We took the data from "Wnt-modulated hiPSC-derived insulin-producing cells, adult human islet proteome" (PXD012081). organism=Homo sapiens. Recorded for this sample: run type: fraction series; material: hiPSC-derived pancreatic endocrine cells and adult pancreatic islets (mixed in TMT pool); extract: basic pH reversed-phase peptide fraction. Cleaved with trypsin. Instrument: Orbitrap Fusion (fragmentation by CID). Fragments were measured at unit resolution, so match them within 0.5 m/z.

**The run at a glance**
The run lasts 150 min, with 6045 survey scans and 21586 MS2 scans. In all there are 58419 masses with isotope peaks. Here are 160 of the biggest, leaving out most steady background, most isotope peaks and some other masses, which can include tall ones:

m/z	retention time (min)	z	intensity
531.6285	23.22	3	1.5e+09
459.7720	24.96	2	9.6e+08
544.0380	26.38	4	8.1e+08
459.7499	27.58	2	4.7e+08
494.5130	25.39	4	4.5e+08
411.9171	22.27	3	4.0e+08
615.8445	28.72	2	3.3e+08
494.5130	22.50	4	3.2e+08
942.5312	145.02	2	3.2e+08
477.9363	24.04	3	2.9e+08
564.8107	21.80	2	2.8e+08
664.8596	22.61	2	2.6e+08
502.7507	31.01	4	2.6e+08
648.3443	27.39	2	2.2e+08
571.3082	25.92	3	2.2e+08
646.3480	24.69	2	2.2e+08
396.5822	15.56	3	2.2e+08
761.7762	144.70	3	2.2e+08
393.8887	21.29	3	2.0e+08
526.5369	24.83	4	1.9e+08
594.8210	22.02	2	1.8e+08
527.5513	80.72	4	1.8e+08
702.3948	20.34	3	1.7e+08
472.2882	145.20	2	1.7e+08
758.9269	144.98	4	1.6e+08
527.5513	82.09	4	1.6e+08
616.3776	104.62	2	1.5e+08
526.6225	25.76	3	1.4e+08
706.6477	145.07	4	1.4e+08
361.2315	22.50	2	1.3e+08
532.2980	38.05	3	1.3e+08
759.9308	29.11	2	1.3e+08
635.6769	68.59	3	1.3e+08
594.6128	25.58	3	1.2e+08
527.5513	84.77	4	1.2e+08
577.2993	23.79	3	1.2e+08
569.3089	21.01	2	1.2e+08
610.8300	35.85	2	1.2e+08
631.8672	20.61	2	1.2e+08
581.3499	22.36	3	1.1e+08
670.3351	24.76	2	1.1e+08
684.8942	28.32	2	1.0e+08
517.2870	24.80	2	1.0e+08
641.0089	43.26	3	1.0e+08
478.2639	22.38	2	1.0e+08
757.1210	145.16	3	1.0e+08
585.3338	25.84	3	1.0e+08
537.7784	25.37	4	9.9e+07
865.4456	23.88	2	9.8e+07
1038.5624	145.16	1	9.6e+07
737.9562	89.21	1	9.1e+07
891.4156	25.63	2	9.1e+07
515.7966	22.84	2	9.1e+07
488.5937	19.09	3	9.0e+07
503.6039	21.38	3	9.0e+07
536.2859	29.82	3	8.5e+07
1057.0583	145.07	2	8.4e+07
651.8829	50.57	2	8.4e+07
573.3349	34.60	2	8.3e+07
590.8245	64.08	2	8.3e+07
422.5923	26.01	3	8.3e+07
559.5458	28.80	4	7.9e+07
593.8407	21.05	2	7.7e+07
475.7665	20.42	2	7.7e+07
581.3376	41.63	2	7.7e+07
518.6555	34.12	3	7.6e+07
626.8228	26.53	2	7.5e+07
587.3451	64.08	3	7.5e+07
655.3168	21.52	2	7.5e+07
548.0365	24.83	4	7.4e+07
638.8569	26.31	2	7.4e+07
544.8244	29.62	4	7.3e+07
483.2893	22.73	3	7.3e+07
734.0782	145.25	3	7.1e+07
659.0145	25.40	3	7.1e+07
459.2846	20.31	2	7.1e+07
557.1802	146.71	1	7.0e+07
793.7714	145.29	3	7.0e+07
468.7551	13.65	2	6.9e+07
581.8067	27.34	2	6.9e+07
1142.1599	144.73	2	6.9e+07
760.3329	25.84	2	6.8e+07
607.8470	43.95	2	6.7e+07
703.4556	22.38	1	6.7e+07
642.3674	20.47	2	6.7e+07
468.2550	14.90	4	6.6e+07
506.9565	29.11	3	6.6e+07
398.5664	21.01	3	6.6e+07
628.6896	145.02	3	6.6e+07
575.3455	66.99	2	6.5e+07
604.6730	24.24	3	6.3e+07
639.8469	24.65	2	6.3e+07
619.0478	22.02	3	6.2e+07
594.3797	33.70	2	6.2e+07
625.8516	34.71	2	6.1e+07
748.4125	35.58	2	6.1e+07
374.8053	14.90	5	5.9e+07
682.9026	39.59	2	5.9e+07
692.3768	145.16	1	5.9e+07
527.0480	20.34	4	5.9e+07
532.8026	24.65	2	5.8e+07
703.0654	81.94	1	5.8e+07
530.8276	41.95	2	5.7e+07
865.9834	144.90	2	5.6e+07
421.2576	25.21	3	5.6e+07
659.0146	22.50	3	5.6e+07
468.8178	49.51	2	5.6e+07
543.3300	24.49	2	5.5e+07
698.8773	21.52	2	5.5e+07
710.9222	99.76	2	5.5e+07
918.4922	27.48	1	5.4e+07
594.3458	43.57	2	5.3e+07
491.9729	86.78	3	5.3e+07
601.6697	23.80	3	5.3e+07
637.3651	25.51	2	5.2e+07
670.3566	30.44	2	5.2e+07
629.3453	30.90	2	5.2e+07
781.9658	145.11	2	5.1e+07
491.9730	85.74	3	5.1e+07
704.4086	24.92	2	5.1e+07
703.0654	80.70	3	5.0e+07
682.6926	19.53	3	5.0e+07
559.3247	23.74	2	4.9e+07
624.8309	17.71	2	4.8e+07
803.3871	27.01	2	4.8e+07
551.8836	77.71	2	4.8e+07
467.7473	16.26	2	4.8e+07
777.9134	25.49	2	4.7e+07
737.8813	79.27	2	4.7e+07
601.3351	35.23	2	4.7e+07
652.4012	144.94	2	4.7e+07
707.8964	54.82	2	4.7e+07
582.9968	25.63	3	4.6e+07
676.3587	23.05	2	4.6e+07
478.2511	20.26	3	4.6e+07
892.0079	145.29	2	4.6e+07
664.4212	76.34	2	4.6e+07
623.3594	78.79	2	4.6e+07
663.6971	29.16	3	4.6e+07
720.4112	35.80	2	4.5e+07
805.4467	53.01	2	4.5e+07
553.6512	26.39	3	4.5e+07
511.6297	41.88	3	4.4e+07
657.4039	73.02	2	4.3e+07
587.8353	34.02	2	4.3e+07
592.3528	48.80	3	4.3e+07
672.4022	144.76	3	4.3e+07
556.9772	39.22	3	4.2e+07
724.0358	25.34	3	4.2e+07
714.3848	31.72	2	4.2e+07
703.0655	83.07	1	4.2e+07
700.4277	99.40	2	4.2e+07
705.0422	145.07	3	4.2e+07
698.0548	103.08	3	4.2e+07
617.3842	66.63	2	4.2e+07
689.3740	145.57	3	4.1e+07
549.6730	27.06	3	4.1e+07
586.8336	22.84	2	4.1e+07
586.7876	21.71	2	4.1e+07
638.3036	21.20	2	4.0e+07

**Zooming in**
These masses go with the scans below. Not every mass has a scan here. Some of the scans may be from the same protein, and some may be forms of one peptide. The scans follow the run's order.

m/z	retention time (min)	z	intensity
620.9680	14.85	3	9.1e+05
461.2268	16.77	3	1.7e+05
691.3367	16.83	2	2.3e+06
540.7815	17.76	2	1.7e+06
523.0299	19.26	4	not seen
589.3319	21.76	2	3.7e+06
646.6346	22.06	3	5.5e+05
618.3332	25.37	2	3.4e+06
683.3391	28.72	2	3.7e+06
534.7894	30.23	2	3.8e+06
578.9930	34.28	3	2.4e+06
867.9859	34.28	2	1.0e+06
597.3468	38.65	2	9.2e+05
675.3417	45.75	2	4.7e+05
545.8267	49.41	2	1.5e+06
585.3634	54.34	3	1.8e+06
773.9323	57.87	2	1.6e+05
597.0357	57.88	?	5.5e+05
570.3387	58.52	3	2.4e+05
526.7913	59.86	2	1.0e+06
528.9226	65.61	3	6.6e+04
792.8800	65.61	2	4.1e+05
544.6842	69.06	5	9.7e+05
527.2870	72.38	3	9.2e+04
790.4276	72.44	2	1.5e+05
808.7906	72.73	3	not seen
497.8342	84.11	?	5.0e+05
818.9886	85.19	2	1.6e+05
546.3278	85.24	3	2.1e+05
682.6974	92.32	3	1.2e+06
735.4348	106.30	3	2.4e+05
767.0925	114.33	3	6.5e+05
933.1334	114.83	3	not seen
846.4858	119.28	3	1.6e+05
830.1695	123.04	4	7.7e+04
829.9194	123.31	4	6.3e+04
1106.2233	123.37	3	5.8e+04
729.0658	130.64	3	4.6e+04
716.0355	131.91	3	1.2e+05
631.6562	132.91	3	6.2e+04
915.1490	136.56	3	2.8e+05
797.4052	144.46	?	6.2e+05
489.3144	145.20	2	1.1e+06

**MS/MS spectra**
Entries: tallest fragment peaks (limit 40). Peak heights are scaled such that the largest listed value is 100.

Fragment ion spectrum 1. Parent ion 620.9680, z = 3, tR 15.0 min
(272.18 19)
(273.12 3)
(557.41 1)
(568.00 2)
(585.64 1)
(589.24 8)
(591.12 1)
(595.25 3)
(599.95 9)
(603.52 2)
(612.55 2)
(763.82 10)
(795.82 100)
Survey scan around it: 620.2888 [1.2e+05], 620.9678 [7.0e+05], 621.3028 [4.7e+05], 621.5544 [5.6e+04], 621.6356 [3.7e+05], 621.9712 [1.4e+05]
Proposed peptide: [+229.1629]-GTQASM[+15.9949]VC[+57.0215]GVTHDPR
Est. probability: 60%
Other candidates: n/a
Assigned peaks: y2 (272.18); b13 2+ (795.82)

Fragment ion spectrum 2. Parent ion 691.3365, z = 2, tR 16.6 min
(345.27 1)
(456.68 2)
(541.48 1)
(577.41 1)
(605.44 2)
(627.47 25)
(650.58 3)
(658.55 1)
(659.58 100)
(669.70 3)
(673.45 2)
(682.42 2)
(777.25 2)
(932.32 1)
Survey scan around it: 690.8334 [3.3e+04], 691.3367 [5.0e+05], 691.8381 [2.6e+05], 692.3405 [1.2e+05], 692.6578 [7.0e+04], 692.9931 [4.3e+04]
Proposed peptide: [+229.1629]-DM[+15.9949]IPTEM[+15.9949]QR
Est. probability: 90%
Other candidates: n/a
Assigned peaks: none

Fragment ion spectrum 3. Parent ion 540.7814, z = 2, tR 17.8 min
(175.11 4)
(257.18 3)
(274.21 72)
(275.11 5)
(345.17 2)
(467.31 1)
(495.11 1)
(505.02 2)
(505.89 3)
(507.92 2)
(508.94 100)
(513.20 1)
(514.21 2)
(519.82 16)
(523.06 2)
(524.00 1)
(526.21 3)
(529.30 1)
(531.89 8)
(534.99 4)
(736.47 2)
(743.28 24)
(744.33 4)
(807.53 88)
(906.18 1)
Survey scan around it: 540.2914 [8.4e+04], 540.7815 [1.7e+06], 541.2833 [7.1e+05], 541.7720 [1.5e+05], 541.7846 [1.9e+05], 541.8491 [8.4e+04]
Proposed peptide: [+229.1629]-DM[+15.9949]LSDVR
Est. probability: 90%
Other candidates: n/a
Assigned peaks: y1 (175.11); y2 (274.21); b1 (345.17); b5 (807.53); y2-NH3 (257.18); precursor-H2O 2+ (531.89)

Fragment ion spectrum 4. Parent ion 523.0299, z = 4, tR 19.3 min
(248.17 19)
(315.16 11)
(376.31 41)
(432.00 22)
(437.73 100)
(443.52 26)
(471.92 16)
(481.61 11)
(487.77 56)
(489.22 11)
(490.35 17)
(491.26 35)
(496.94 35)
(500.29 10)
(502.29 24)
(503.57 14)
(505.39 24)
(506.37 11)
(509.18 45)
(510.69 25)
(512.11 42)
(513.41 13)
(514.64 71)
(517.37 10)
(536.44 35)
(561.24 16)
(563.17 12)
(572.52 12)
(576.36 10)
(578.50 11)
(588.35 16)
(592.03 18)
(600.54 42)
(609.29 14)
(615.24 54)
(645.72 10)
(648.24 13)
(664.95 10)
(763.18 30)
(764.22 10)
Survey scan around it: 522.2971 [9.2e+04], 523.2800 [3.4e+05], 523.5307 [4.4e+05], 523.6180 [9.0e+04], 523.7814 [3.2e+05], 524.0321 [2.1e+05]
Proposed peptide: unknown

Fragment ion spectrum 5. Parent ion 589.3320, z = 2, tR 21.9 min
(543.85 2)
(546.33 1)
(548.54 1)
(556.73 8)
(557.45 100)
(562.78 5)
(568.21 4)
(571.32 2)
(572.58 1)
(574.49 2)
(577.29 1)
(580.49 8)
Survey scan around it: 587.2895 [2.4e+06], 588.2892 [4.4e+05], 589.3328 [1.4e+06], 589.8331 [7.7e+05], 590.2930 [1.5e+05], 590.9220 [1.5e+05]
Proposed peptide: [+229.1629]-M[+15.9949]GQLASGIR
Est. probability: 60%
Other candidates: n/a
Assigned peaks: precursor-H2O 2+ (580.49)

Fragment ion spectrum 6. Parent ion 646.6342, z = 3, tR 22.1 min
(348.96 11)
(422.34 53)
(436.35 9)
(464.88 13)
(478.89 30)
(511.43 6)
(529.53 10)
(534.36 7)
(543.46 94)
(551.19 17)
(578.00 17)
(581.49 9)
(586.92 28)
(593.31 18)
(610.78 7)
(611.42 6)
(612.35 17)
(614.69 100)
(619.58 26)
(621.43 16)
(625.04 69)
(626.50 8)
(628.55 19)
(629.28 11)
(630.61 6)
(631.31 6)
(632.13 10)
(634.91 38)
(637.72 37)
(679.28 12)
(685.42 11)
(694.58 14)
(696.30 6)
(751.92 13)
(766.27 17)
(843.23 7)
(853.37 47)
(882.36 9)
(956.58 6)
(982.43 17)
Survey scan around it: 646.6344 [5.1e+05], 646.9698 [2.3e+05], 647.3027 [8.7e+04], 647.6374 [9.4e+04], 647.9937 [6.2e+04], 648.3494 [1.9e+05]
Proposed peptide: [+229.1629]-HTLDM[+15.9949]LESSQDNM[+15.9949]R
Est. probability: 99%
Other candidates: n/a
Assigned peaks: y4 (551.19); y5 (679.28); y6 (766.27); y7 (853.37); y8 (982.43); b3 (581.49); b4 (696.30); b4 2+ (348.96); b5 2+ (422.34); b6 (956.58); b6 2+ (478.89); b7 2+ (543.46); b8 2+ (586.92); b9 2+ (630.61); b10 2+ (694.58); b11 2+ (751.92); b13 2+ (882.36); b8-H2O 2+ (578.00); b9-H2O 2+ (621.43); b10-H2O 2+ (685.42)

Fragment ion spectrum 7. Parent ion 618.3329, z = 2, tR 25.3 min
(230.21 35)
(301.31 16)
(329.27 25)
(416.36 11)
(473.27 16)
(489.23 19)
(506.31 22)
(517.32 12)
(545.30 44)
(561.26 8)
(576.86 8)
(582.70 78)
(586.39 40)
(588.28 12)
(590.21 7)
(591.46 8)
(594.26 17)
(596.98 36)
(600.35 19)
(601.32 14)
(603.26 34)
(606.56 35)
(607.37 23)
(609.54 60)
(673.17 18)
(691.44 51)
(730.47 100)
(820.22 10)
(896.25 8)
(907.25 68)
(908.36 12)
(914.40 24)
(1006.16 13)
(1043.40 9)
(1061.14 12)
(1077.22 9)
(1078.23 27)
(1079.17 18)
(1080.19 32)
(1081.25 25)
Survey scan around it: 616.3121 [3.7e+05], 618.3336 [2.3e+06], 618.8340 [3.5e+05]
Proposed peptide: [+229.1629]-VSEANPSFR
Est. probability: 99%
Other candidates: n/a
Assigned peaks: y4 (506.31); y6 (691.44); b1 (329.27); b2 (416.36); b3 (545.30); b5 (730.47); b7 (914.40); y4-NH3 (489.23); a1 (301.31); a3 (517.32); precursor-H2O 2+ (609.54)

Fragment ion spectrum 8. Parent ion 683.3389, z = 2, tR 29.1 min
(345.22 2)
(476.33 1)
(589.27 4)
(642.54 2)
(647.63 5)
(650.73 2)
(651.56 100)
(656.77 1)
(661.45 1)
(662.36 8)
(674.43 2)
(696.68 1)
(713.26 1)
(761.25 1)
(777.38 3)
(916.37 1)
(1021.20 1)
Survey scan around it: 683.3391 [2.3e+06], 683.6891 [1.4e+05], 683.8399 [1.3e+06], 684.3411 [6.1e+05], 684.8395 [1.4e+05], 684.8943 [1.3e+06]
Proposed peptide: [+229.1629]-DMIPTEM[+15.9949]QR
Est. probability: 90%
Other candidates: n/a
Assigned peaks: y6 (777.38); b3 (589.27); y5-H2O (662.36); precursor-H2O 2+ (674.43)

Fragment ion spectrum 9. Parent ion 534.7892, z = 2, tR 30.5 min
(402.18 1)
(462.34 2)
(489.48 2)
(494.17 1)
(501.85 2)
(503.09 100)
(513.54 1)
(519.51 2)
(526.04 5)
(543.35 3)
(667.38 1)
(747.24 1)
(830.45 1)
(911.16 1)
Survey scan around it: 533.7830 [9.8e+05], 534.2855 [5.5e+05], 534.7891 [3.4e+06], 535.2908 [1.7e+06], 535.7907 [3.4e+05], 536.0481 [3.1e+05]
Proposed peptide: [+229.1629]-ALEGM[+15.9949]FR
Est. probability: 90%
Other candidates: n/a
Assigned peaks: b3 (543.35)

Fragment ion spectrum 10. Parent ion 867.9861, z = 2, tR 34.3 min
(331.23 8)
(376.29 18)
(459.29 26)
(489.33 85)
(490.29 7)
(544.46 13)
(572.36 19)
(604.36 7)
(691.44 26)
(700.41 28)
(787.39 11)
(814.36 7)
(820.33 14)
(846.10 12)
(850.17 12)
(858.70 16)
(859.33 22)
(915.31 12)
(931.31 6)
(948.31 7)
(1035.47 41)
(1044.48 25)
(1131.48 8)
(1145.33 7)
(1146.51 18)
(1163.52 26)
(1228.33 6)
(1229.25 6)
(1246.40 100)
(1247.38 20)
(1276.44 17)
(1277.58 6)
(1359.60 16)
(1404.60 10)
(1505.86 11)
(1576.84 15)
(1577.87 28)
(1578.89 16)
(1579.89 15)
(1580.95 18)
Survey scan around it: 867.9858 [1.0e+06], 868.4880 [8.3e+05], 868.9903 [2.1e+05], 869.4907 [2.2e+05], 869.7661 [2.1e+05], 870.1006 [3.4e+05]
Proposed peptide: [+229.1629]-TQIQSQESDLK[+229.1629]
Est. probability: 99%
Other candidates: n/a
Assigned peaks: y1 (376.29); y2 (489.33); y3 (604.36); y4 (691.44); y5 (820.33); y6 (948.31); y7 (1035.47); y8 (1163.52); y9 (1276.44); y10 (1404.60); b1 (331.23); b2 (459.29); b3 (572.36); b4 (700.41); b5 (787.39); b6 (915.31); b7 (1044.48); b8 (1131.48); b9 (1246.40); b10 (1359.60); y6-NH3 (931.31); y8-H2O (1145.33); y8-NH3 (1146.51); b9-H2O (1228.33); a3 (544.46); precursor-H2O 2+ (858.70); y2 isotope (490.29); b9-H2O isotope (1229.25); b9 isotope (1247.38); y9 isotope (1277.58)

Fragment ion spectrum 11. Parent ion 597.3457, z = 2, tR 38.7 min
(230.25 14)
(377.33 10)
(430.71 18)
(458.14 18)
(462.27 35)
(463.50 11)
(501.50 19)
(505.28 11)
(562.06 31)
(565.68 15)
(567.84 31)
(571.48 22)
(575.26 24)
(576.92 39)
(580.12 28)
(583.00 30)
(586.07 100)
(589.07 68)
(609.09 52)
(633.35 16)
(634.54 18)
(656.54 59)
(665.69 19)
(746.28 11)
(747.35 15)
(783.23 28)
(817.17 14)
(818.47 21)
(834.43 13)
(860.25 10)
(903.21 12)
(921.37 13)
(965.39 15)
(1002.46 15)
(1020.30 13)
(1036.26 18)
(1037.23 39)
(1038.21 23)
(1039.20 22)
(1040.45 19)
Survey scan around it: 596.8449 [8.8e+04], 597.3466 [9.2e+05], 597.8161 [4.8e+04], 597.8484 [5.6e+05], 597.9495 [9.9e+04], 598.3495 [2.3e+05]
Proposed peptide: [+229.1629]-FQQISSVR
Est. probability: 90%
Other candidates: n/a
Assigned peaks: b1 (377.33); b2 (505.28); b3 (633.35); b4 (746.28); b7-NH3 (1002.46)

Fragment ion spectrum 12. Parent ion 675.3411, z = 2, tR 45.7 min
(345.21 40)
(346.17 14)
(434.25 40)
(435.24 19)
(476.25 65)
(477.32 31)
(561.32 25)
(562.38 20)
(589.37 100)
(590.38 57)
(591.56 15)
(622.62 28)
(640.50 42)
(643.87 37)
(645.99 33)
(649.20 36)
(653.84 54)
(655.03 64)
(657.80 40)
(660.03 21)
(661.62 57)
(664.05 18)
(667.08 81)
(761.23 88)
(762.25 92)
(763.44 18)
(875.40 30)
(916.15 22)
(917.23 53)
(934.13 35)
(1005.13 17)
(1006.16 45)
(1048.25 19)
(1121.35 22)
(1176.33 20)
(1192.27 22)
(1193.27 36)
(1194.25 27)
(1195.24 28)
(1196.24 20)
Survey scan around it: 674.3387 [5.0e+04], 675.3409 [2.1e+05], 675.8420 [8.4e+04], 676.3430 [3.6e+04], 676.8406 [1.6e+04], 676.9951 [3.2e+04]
Proposed peptide: [+229.1629]-DMIPTEMQR
Est. probability: 98%
Other candidates: n/a
Assigned peaks: y3 (434.25); y6 (761.23); b1 (345.21); b2 (476.25); b3 (589.37); a3 (561.32)

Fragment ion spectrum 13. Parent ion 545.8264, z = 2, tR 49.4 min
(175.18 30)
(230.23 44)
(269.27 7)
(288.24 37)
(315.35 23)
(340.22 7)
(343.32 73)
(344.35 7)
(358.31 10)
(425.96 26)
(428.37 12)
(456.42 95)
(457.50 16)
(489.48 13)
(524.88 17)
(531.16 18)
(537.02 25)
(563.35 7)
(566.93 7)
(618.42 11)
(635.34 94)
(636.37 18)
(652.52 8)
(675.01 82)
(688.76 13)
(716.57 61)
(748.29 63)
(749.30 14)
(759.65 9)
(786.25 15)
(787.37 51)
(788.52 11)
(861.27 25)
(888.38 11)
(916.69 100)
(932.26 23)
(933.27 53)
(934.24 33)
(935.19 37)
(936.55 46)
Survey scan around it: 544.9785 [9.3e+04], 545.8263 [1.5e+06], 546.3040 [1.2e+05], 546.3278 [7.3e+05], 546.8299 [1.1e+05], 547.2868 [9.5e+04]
Proposed peptide: [+229.1629]-LLPYAER
Est. probability: 99%
Other candidates: n/a
Assigned peaks: y1 (175.18); y5 (635.34); y6 (748.29); b1 (343.32); b2 (456.42); b4 (716.57); b6 (916.69); y3-NH3 (358.31); y5-NH3 (618.42); a1 (315.35); a2 (428.37); precursor-H2O 2+ (537.02); b2 isotope (457.50); y5 isotope (636.37); y6 isotope (749.30)

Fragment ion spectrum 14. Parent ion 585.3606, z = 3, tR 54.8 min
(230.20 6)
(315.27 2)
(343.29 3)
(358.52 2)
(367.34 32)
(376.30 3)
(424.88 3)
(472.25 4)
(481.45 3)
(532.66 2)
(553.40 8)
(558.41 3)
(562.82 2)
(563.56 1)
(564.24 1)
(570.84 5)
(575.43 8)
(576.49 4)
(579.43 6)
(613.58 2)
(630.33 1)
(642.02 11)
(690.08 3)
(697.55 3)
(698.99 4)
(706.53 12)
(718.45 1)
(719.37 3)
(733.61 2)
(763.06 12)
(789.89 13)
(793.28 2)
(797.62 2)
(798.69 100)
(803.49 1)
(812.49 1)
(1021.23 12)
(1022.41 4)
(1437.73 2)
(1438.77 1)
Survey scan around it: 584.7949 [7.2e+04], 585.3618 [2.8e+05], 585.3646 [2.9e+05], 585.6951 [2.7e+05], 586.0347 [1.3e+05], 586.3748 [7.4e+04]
Proposed peptide: [+229.1629]-IEGTYIDK[+229.1629]K[+229.1629]
Est. probability: 99%
Other candidates: n/a
Assigned peaks: y1 (376.30); y2 (733.61); y2 2+ (367.34); y3 2+ (424.88); y4 2+ (481.45); y5 2+ (562.82); y7 2+ (642.02); y8 2+ (706.53); b1 (343.29); b2 (472.25); b4 (630.33); b7 (1021.23); b8 2+ (690.08); y8-H2O 2+ (697.55); precursor-H2O 3+ (579.43); b7 isotope (1022.41)

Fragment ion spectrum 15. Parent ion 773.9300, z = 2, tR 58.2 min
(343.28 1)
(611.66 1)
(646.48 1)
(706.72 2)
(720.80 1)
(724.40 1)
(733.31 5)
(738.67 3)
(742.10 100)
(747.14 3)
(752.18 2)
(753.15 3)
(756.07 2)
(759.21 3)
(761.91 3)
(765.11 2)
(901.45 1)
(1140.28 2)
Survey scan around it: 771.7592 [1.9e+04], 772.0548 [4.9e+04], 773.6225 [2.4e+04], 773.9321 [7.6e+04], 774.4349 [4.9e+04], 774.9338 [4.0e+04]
Proposed peptide: [+229.1629]-LAM[+15.9949]NILAQNASR
Est. probability: 90%
Other candidates: n/a
Assigned peaks: y7 (759.21); b1 (343.28); b6 (901.45); precursor-H2O 2+ (765.11)

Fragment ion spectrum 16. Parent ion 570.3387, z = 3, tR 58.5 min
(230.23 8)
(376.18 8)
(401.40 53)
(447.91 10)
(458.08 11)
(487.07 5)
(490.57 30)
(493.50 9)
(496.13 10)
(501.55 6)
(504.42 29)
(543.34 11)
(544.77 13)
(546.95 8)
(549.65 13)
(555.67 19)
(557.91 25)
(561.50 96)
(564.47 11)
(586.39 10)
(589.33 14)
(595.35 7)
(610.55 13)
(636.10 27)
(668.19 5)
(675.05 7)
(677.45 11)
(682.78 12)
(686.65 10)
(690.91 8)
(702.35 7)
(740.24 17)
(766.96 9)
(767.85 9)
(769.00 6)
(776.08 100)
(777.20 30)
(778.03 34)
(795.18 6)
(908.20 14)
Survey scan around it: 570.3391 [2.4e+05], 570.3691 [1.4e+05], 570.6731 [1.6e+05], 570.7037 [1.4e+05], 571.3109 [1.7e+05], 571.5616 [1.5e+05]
Proposed peptide: [+229.1629]-VK[+229.1629]DLAEGVTYR
Est. probability: 99%
Other candidates: n/a
Assigned peaks: y5 (595.35); y7 (795.18); y10 2+ (690.91); b3 2+ (401.40); b4 2+ (458.08); b5 2+ (493.50); b6 2+ (557.91); b7 2+ (586.39); b8 2+ (636.10); b10 2+ (767.85); b9-H2O 2+ (677.45); b9 2+ or b2 (686.65); precursor-H2O 3+ (564.47)

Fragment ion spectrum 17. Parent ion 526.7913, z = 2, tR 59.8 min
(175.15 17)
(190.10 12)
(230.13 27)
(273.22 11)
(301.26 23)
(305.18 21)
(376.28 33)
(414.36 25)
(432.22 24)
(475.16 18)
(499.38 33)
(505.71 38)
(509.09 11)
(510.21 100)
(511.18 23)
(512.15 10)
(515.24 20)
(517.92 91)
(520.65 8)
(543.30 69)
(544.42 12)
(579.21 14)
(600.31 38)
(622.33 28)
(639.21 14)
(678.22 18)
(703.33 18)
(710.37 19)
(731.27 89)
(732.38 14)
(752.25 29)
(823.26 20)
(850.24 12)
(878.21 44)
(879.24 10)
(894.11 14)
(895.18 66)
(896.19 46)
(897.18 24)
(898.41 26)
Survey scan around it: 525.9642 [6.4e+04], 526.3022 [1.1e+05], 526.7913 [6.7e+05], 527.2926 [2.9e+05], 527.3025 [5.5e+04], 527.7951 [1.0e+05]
Proposed peptide: [+229.1629]-ALEGMFR
Est. probability: 99%
Other candidates: n/a
Assigned peaks: y1 (175.15); y4 (510.21); y5 (639.21); y6 (752.25); b1 (301.26); b2 (414.36); b3 (543.30); b4 (600.31); b5 (731.27); b6 (878.21); y2-NH3 (305.18); a1 (273.22); a3 (515.24); precursor-H2O 2+ (517.92); y4 isotope (511.18); b3 isotope (544.42); b5 isotope (732.38); b6 isotope (879.24)

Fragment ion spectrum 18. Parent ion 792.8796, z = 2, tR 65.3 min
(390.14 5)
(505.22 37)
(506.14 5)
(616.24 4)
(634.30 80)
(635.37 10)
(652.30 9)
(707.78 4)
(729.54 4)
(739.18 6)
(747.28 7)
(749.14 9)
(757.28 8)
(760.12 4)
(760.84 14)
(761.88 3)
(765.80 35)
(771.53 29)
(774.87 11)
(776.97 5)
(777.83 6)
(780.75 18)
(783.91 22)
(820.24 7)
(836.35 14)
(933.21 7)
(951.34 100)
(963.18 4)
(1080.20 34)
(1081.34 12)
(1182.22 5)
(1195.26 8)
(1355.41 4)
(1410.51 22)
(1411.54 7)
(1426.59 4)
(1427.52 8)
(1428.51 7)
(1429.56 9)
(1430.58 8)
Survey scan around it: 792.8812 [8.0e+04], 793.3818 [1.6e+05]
Proposed peptide: [+229.1629]-C[+57.0215]DFLADSSGLDR
Est. probability: 99%
Other candidates: n/a
Assigned peaks: y6 (634.30); y7 (749.14); y8 (820.24); y10 (1080.20); y11 (1195.26); b1 (390.14); b2 (505.22); b3 (652.30); b5 (836.35); b6 (951.34); b9 (1182.22); b11 (1410.51); y6-H2O (616.24); b4-H2O (747.28); precursor-H2O 2+ (783.91); b2 isotope (506.14); y6 isotope (635.37); y10 isotope (1081.34); b11 isotope (1411.54)

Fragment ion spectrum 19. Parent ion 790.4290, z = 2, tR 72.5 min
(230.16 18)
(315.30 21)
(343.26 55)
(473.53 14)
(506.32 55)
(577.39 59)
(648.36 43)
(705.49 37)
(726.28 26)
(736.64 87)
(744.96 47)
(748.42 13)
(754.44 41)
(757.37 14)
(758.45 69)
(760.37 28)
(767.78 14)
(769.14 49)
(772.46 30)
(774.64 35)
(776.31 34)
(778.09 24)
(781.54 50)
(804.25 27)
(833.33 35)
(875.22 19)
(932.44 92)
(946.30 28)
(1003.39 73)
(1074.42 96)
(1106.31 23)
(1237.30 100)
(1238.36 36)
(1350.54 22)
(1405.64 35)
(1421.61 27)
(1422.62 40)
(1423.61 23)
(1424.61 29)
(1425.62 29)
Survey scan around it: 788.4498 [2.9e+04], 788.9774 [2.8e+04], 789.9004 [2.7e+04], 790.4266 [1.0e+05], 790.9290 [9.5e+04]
Proposed peptide: [+229.1629]-LYAAGAGLC[+57.0215]VAER
Est. probability: 99%
Other candidates: n/a
Assigned peaks: y7 (804.25); y8 (875.22); y9 (932.44); y10 (1003.39); y11 (1074.42); y12 (1237.30); b1 (343.26); b2 (506.32); b3 (577.39); b4 (648.36); b5 (705.49); b6 (776.31); b7 (833.33); b8 (946.30); b9 (1106.31); b12 (1405.64); b6-H2O (758.45); a1 (315.30); a6 (748.42); precursor-H2O 2+ (781.54); y12 isotope (1238.36)

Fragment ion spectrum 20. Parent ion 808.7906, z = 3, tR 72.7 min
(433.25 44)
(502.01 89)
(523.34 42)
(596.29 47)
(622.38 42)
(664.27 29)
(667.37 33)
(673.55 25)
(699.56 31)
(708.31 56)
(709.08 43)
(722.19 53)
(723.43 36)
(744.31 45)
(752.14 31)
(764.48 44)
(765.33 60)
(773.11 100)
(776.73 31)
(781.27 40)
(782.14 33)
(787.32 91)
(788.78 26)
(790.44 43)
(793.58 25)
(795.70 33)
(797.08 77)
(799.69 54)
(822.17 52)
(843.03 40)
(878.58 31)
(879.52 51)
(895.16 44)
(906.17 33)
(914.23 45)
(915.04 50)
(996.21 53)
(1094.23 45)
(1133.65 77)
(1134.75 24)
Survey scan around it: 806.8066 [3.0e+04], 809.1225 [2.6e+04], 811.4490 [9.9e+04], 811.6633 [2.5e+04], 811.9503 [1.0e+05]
Proposed peptide: unassigned

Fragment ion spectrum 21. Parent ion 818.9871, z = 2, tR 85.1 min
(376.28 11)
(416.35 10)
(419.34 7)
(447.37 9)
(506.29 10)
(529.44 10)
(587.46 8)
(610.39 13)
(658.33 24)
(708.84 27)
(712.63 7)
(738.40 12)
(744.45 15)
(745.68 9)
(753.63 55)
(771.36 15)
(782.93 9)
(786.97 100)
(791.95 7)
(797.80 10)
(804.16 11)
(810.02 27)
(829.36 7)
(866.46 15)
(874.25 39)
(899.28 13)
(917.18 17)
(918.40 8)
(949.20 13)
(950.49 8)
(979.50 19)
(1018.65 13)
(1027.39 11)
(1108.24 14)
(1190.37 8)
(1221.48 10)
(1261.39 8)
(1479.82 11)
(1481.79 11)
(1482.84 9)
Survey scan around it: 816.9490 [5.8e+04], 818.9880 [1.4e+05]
Proposed peptide: [+229.1629]-SVIELQQYAK[+229.1629]
Est. probability: 99%
Other candidates: n/a
Assigned peaks: y1 (376.28); y2 (447.37); y3 (610.39); y4 (738.40); y5 (866.46); y6 (979.50); y8 (1221.48); b2 (416.35); b3 (529.44); b4 (658.33); b5 (771.36); b6 (899.28); b7 (1027.39); b8 (1190.37); b9 (1261.39); precursor-H2O 2+ (810.02)

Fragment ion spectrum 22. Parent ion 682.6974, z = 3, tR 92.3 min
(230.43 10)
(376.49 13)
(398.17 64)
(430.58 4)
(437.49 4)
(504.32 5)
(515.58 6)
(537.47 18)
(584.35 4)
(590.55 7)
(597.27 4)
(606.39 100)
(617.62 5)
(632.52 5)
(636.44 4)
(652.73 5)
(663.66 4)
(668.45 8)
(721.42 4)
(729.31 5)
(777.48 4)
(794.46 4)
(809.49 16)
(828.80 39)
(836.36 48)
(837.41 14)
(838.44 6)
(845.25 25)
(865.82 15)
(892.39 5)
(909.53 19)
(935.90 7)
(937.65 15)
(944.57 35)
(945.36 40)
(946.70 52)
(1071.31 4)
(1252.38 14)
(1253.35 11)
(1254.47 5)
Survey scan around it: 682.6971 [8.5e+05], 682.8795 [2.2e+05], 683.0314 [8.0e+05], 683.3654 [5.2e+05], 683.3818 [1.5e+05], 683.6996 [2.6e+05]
Proposed peptide: [+229.1629]-SLC[+57.0215]MDTSLDVYRK[+229.1629]
Est. probability: 99%
Other candidates: n/a
Assigned peaks: y1 (376.49); y4 (794.46); y4 2+ (398.17); y5 (909.53); y9 2+ (663.66); y10 2+ (729.31); y12 2+ (865.82); b2 (430.58); b3 (590.55); b4 (721.42); b6 (937.65); b9 (1252.38); y2-NH3 (515.58); y4-NH3 (777.48); b5 or b12 2+ (836.36); b9 isotope (1253.35)

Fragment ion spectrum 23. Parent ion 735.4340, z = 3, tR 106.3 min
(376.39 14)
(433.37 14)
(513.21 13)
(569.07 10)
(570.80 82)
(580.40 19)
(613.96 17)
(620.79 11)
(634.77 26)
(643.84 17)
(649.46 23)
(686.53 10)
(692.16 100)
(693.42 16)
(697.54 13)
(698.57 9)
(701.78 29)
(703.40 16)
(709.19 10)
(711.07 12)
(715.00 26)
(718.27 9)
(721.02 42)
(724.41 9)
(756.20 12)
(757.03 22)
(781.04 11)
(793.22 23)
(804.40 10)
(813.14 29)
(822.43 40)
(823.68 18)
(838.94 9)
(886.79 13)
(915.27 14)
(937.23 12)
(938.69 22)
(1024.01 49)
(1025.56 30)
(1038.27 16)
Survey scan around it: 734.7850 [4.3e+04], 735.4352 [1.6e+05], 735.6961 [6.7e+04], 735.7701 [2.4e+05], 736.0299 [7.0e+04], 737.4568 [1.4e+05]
Proposed peptide: [+229.1629]-VK[+229.1629]PLQDQN[+0.9840]ELFGK[+229.1629]
Est. probability: 50%
Other candidates: [+229.1629]-VK[+229.1629]PLQ[+0.9840]DQNELFGK[+229.1629] (35%)
Assigned peaks for the leading candidate: y1 (376.39); y2 (433.37); y3 (580.40); y4 (693.42); y5 (822.43); y12 2+ (938.69); b2 (686.53); b5 2+ (513.21); b6 2+ (570.80); b7 2+ (634.77); b8 2+ (692.16); b10 2+ (813.14); b11 2+ (886.79); b12 2+ (915.27)

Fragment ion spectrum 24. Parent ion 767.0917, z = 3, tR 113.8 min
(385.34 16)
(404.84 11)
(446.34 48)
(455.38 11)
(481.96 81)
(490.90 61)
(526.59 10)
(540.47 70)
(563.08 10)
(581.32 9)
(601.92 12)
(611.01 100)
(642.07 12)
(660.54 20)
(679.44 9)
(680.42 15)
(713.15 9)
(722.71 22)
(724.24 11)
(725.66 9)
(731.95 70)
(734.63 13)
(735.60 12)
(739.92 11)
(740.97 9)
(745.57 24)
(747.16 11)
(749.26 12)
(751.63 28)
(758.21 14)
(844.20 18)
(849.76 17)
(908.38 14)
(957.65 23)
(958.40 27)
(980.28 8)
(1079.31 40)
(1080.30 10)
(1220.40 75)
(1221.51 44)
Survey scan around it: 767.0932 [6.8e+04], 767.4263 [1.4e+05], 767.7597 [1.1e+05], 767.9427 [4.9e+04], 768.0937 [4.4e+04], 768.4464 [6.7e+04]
Proposed peptide: [+229.1629]-HDVVQTAVPDGPLQEVPLR
Est. probability: 99%
Other candidates: n/a
Assigned peaks: y11 (1220.40); y11 2+ (611.01); y12 2+ (660.54); b2 (481.96); b5 2+ (404.84); b6 2+ (455.38); b7 (980.28); b7 2+ (490.90); b8 (1079.31); b8 2+ (540.47); b14 2+ (844.20); b15 2+ (908.38); y6-NH3 (724.24); b3-H2O (563.08); b16 2+ or y18-H2O 2+ (957.65); b8 isotope (1080.30); y11 isotope (1221.51)

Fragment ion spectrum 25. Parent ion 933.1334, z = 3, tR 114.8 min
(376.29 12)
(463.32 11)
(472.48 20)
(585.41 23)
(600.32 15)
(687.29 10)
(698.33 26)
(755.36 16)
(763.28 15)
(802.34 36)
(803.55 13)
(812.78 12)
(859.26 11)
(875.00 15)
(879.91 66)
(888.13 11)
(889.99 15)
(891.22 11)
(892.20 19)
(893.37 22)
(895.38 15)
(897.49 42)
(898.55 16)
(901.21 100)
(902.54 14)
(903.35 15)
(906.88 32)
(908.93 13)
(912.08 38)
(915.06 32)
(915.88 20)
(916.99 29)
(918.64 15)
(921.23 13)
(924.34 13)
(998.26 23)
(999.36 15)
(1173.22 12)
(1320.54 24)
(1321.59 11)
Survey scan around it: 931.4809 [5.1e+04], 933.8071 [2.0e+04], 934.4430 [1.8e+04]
Proposed peptide: [+229.1629]-LC[+57.0215]ALDGGQEFGSQWQQYHSK[+229.1629]
Est. probability: 99%
Other candidates: n/a
Assigned peaks: y1 (376.29); y2 (463.32); y3 (600.32); y4 (763.28); y11 2+ (812.78); y12 3+ (585.41); y15 2+ (998.26); b4 (687.29); b5 (802.34); b6 (859.26); b10 (1320.54); b14 2+ (889.99); b10 isotope (1321.59)

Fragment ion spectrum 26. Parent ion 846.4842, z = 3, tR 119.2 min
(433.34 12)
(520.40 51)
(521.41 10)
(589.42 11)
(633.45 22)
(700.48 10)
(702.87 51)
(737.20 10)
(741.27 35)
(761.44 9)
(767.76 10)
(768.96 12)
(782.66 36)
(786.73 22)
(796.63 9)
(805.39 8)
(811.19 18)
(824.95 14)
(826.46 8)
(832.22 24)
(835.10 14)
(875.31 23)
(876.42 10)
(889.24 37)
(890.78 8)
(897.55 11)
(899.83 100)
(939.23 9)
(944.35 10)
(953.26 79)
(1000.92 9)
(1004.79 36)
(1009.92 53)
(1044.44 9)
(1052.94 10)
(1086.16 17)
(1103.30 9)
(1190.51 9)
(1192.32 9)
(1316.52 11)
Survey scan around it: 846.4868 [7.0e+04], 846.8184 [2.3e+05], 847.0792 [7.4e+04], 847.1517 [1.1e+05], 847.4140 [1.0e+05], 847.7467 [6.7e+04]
Proposed peptide: [+229.1629]-LK[+229.1629]PFLGSSDC[+57.0215]VNQISGK[+229.1629]
Est. probability: 99%
Other candidates: n/a
Assigned peaks: y2 (433.34); y3 (520.40); y4 (633.45); y5 (761.44); y6 (875.31); y12 2+ (741.27); b2 (700.48); b9 2+ (702.87); b10 2+ (782.66); b11 2+ (832.22); b12 2+ (889.24); b13 2+ (953.26); b14 2+ (1009.92); b15 2+ (1052.94); y3 isotope (521.41); y6 isotope (876.42)

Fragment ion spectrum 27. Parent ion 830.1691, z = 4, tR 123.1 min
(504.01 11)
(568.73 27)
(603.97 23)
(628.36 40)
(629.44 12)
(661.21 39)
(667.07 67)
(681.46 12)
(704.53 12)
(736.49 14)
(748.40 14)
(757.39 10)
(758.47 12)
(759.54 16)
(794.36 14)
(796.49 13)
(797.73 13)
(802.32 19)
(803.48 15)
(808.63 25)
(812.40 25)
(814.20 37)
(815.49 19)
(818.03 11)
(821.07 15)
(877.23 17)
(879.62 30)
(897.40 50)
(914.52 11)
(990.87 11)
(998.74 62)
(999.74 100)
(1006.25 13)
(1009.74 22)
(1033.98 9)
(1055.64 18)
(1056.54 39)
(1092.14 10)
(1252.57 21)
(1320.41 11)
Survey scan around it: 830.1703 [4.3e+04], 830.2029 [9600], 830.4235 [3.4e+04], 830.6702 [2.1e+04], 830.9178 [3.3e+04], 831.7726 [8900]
Proposed peptide: [+229.1629]-SSWASEEEANPAATK[+229.1629]QEEVWPALGDR isolated at M+1
Est. probability: 85%
Other candidates: n/a
Assigned peaks: y6 (628.36); y7 (814.20); y13 2+ (879.62); y16 2+ (998.74); y17 2+ (1056.54); y17 3+ (704.53); b4 (661.21); b5 (748.40); b6 (877.23); b7 (1006.25); b10 (1320.41); b15 2+ (1009.74); b19 2+ (1252.57); y6 isotope (629.44)

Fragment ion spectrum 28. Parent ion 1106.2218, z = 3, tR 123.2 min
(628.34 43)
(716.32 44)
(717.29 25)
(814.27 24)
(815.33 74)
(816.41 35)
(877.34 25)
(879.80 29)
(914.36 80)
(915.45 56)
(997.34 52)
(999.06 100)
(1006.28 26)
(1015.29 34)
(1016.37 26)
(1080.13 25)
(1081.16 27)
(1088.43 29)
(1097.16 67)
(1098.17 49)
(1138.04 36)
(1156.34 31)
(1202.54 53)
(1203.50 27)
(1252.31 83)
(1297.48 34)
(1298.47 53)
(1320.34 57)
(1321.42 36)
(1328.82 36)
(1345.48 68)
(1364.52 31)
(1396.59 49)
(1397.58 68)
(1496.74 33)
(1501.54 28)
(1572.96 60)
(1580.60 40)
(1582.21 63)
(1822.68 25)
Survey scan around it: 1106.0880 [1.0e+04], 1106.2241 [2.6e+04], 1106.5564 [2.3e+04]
Proposed peptide: [+229.1629]-SSWASEEEANPAATK[+229.1629]QEEVWPALGDR
Est. probability: 90%
Other candidates: n/a
Assigned peaks: y6 (628.34); y13 2+ (879.80); y16 2+ (999.06); y19 2+ (1156.34); y22 2+ (1328.82); y23 2+ (1364.52); b6 (877.34); b7 (1006.28); b17 2+ (1138.04); b18 2+ (1202.54); b19 2+ (1252.31); b20 2+ (1345.48); y7 or y20 3+ (814.27)

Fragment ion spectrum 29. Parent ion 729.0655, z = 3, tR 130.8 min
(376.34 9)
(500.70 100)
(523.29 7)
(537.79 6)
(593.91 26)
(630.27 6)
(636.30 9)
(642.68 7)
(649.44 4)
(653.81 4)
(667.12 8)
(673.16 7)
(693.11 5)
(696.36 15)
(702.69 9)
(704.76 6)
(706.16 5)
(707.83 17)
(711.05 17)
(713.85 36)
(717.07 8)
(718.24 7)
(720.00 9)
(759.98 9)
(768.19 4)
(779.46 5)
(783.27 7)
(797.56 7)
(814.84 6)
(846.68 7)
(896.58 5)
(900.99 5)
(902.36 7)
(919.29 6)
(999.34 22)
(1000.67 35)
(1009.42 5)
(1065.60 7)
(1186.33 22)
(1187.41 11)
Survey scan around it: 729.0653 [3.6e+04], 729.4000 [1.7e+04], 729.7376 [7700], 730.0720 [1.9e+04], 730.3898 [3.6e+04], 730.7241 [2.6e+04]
Proposed peptide: [+229.1629]-IQNSGAEAWPPGVC[+57.0215]LK[+229.1629]
Est. probability: 90%
Other candidates: n/a
Assigned peaks: y1 (376.34); y3 (649.44); y6 (902.36); y7 (999.34); y10 2+ (693.11); b8 (1000.67); b8 2+ (500.70); b9 (1186.33); b9 2+ (593.91); b6-NH3 (783.27); b13-H2O 2+ (759.98); b9 isotope (1187.41)

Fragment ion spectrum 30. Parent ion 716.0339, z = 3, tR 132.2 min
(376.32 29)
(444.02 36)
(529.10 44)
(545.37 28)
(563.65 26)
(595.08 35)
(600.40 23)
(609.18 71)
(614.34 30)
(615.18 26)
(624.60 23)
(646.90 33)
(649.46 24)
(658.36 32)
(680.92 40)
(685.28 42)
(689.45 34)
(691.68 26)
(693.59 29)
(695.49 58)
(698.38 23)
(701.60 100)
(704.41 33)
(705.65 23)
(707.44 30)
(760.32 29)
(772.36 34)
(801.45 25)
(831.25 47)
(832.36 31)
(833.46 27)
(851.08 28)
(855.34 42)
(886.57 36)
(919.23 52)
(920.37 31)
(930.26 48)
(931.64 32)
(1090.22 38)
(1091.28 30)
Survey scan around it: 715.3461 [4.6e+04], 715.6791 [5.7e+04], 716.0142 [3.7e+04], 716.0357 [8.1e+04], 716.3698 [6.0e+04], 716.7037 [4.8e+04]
Proposed peptide: [+229.1629]-AEDGGIFHC[+57.0215]VASNIASIR
Est. probability: 99%
Other candidates: n/a
Assigned peaks: y7 (760.32); y8 (831.25); y9 (930.26); y10 (1090.22); y11 2+ (614.34); y15 2+ (801.45); b7 (919.23); b9 2+ (609.18); b10 2+ (658.36); b11 2+ (693.59); b14 2+ (851.08); b15 2+ (886.57); y10 2+ or b3 (545.37); y8 isotope (832.36); b7 isotope (920.37); y10 isotope (1091.28)

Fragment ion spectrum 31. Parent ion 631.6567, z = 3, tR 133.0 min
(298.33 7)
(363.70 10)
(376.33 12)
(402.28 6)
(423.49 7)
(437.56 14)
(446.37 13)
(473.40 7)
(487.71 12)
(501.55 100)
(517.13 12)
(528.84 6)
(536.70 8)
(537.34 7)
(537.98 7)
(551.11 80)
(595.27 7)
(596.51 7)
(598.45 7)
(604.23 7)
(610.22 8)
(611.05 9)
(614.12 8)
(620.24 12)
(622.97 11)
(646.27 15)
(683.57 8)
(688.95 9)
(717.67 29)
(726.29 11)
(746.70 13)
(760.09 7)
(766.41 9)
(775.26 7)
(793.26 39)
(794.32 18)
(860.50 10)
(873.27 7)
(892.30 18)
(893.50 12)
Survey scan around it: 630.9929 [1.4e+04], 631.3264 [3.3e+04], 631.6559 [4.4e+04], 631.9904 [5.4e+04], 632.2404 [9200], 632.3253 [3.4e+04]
Proposed peptide: [+229.1629]-VHEMFQVFEDVQR
Est. probability: 99%
Other candidates: n/a
Assigned peaks: y3 (402.28); y4 (517.13); y5 (646.27); y6 (793.26); y7 (892.30); b3 (595.27); b4 (726.29); b4 2+ (363.70); b5 (873.27); b6 2+ (501.55); b7 2+ (551.11); b9 2+ (688.95); b10 2+ (746.70); y6-H2O (775.26); y6 isotope (794.32); y7 isotope (893.50)

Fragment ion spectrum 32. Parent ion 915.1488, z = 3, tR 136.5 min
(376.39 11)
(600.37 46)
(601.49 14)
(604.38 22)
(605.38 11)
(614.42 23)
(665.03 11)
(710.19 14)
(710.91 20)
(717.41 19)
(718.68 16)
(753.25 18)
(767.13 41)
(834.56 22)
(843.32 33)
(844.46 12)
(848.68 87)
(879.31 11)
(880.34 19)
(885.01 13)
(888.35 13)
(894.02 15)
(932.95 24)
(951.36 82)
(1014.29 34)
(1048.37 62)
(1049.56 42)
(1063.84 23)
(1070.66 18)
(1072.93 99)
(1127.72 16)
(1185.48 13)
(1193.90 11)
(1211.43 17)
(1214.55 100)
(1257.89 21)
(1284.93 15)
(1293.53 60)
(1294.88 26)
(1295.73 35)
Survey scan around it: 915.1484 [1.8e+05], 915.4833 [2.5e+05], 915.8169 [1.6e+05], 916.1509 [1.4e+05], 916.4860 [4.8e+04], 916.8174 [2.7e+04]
Proposed peptide: [+229.1629]-SPADQDRFIC[+57.0215]IYPAYLNNK[+229.1629]
Est. probability: 99%
Other candidates: n/a
Assigned peaks: y1 (376.39); y3 (604.38); y4 (717.41); y5 (880.34); y6 (951.36); y7 (1048.37); y8 (1211.43); y15 2+ (1072.93); y18 2+ (1214.55); b4 (600.37); b6 (843.32); b11 2+ (767.13); b12 2+ (848.68); b14 2+ (932.95); b15 2+ (1014.29); b16 2+ (1070.66); b17 2+ (1127.72); b10 2+ or b5-H2O (710.19); b13-NH3 2+ or b13-H2O 2+ (888.35); b4 isotope (601.49); y3 isotope (605.38); b6 isotope (844.46); y7 isotope (1049.56)

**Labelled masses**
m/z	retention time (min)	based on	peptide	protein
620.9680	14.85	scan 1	[+229.1629]-GTQASM[+15.9949]VC[+57.0215]GVTHDPR (uncertain)	SDK2, if the peptide is right
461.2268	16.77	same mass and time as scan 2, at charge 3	[+229.1629]-DM[+15.9949]IPTEM[+15.9949]QR	ARHGEF1
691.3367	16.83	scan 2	[+229.1629]-DM[+15.9949]IPTEM[+15.9949]QR	ARHGEF1
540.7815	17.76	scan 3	[+229.1629]-DM[+15.9949]LSDVR	EPS15L1
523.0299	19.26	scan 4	no label	-
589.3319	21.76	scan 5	[+229.1629]-M[+15.9949]GQLASGIR (uncertain)	UTRN, if the peptide is right
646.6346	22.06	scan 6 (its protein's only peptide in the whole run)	[+229.1629]-HTLDM[+15.9949]LESSQDNM[+15.9949]R	PLCL2 (rests on one peptide)
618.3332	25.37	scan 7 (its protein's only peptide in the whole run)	[+229.1629]-VSEANPSFR	PCDHB2 (or a close relative) (rests on one peptide)
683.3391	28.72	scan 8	[+229.1629]-DMIPTEM[+15.9949]QR	ARHGEF1
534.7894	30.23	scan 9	[+229.1629]-ALEGM[+15.9949]FR	GPAA1
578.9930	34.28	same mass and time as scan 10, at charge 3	[+229.1629]-TQIQSQESDLK[+229.1629]	EPS15L1
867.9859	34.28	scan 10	[+229.1629]-TQIQSQESDLK[+229.1629]	EPS15L1
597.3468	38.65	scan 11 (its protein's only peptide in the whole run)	[+229.1629]-FQQISSVR	SYNGR3 (rests on one peptide)
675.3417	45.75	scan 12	[+229.1629]-DMIPTEMQR	ARHGEF1
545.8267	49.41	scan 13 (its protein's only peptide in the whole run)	[+229.1629]-LLPYAER	PSME4 (rests on one peptide)
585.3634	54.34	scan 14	[+229.1629]-IEGTYIDK[+229.1629]K[+229.1629]	RPS11
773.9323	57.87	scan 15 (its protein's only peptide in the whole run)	[+229.1629]-LAM[+15.9949]NILAQNASR	PLCB3 (rests on one peptide)
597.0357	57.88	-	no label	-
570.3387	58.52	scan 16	[+229.1629]-VK[+229.1629]DLAEGVTYR	SDK2
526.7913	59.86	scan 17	[+229.1629]-ALEGMFR	GPAA1
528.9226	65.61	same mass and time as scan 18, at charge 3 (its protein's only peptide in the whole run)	[+229.1629]-C[+57.0215]DFLADSSGLDR	ZNF280C (rests on one peptide)
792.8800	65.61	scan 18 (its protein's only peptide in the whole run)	[+229.1629]-C[+57.0215]DFLADSSGLDR	ZNF280C (rests on one peptide)
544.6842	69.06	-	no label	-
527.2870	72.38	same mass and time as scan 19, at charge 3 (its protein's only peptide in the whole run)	[+229.1629]-LYAAGAGLC[+57.0215]VAER	NFKBIB (rests on one peptide)
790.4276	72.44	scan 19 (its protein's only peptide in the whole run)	[+229.1629]-LYAAGAGLC[+57.0215]VAER	NFKBIB (rests on one peptide)
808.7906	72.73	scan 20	no label	-
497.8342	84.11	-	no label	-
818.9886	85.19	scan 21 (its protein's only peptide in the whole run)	[+229.1629]-SVIELQQYAK[+229.1629]	DGCR8 (rests on one peptide)
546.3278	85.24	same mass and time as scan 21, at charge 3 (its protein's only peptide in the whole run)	[+229.1629]-SVIELQQYAK[+229.1629]	DGCR8 (rests on one peptide)
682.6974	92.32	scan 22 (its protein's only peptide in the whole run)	[+229.1629]-SLC[+57.0215]MDTSLDVYRK[+229.1629]	DHRS7 (rests on one peptide)
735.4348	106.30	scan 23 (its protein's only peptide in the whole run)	[+229.1629]-VK[+229.1629]PLQDQN[+0.9840]ELFGK[+229.1629] (site uncertain)	SF3A3 (rests on one peptide)
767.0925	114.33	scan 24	[+229.1629]-HDVVQTAVPDGPLQEVPLR	UTP20
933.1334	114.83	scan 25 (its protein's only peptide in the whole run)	[+229.1629]-LC[+57.0215]ALDGGQEFGSQWQQYHSK[+229.1629]	CADPS2 (rests on one peptide)
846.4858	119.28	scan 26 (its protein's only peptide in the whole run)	[+229.1629]-LK[+229.1629]PFLGSSDC[+57.0215]VNQISGK[+229.1629]	OSBPL8 (rests on one peptide)
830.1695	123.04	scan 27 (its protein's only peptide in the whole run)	[+229.1629]-SSWASEEEANPAATK[+229.1629]QEEVWPALGDR isolated at M+1	HTT (rests on one peptide)
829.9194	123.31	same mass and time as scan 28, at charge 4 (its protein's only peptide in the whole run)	[+229.1629]-SSWASEEEANPAATK[+229.1629]QEEVWPALGDR	HTT (rests on one peptide)
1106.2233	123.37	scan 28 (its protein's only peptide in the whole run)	[+229.1629]-SSWASEEEANPAATK[+229.1629]QEEVWPALGDR	HTT (rests on one peptide)
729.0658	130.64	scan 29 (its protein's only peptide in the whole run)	[+229.1629]-IQNSGAEAWPPGVC[+57.0215]LK[+229.1629]	ILRUN (rests on one peptide)
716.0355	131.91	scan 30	[+229.1629]-AEDGGIFHC[+57.0215]VASNIASIR	IGDCC3
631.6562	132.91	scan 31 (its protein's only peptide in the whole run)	[+229.1629]-VHEMFQVFEDVQR	ABCD1 (rests on one peptide)
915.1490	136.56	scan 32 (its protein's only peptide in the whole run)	[+229.1629]-SPADQDRFIC[+57.0215]IYPAYLNNK[+229.1629]	SRP19 (rests on one peptide)
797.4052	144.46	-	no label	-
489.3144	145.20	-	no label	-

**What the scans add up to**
- Scans 3 and 10: 2 peptides of Epidermal growth factor receptor substrate 15-like 1 (EPS15L1, Q9UBC2). These scans cover residues 461-467 and 482-492 of its 864 residues.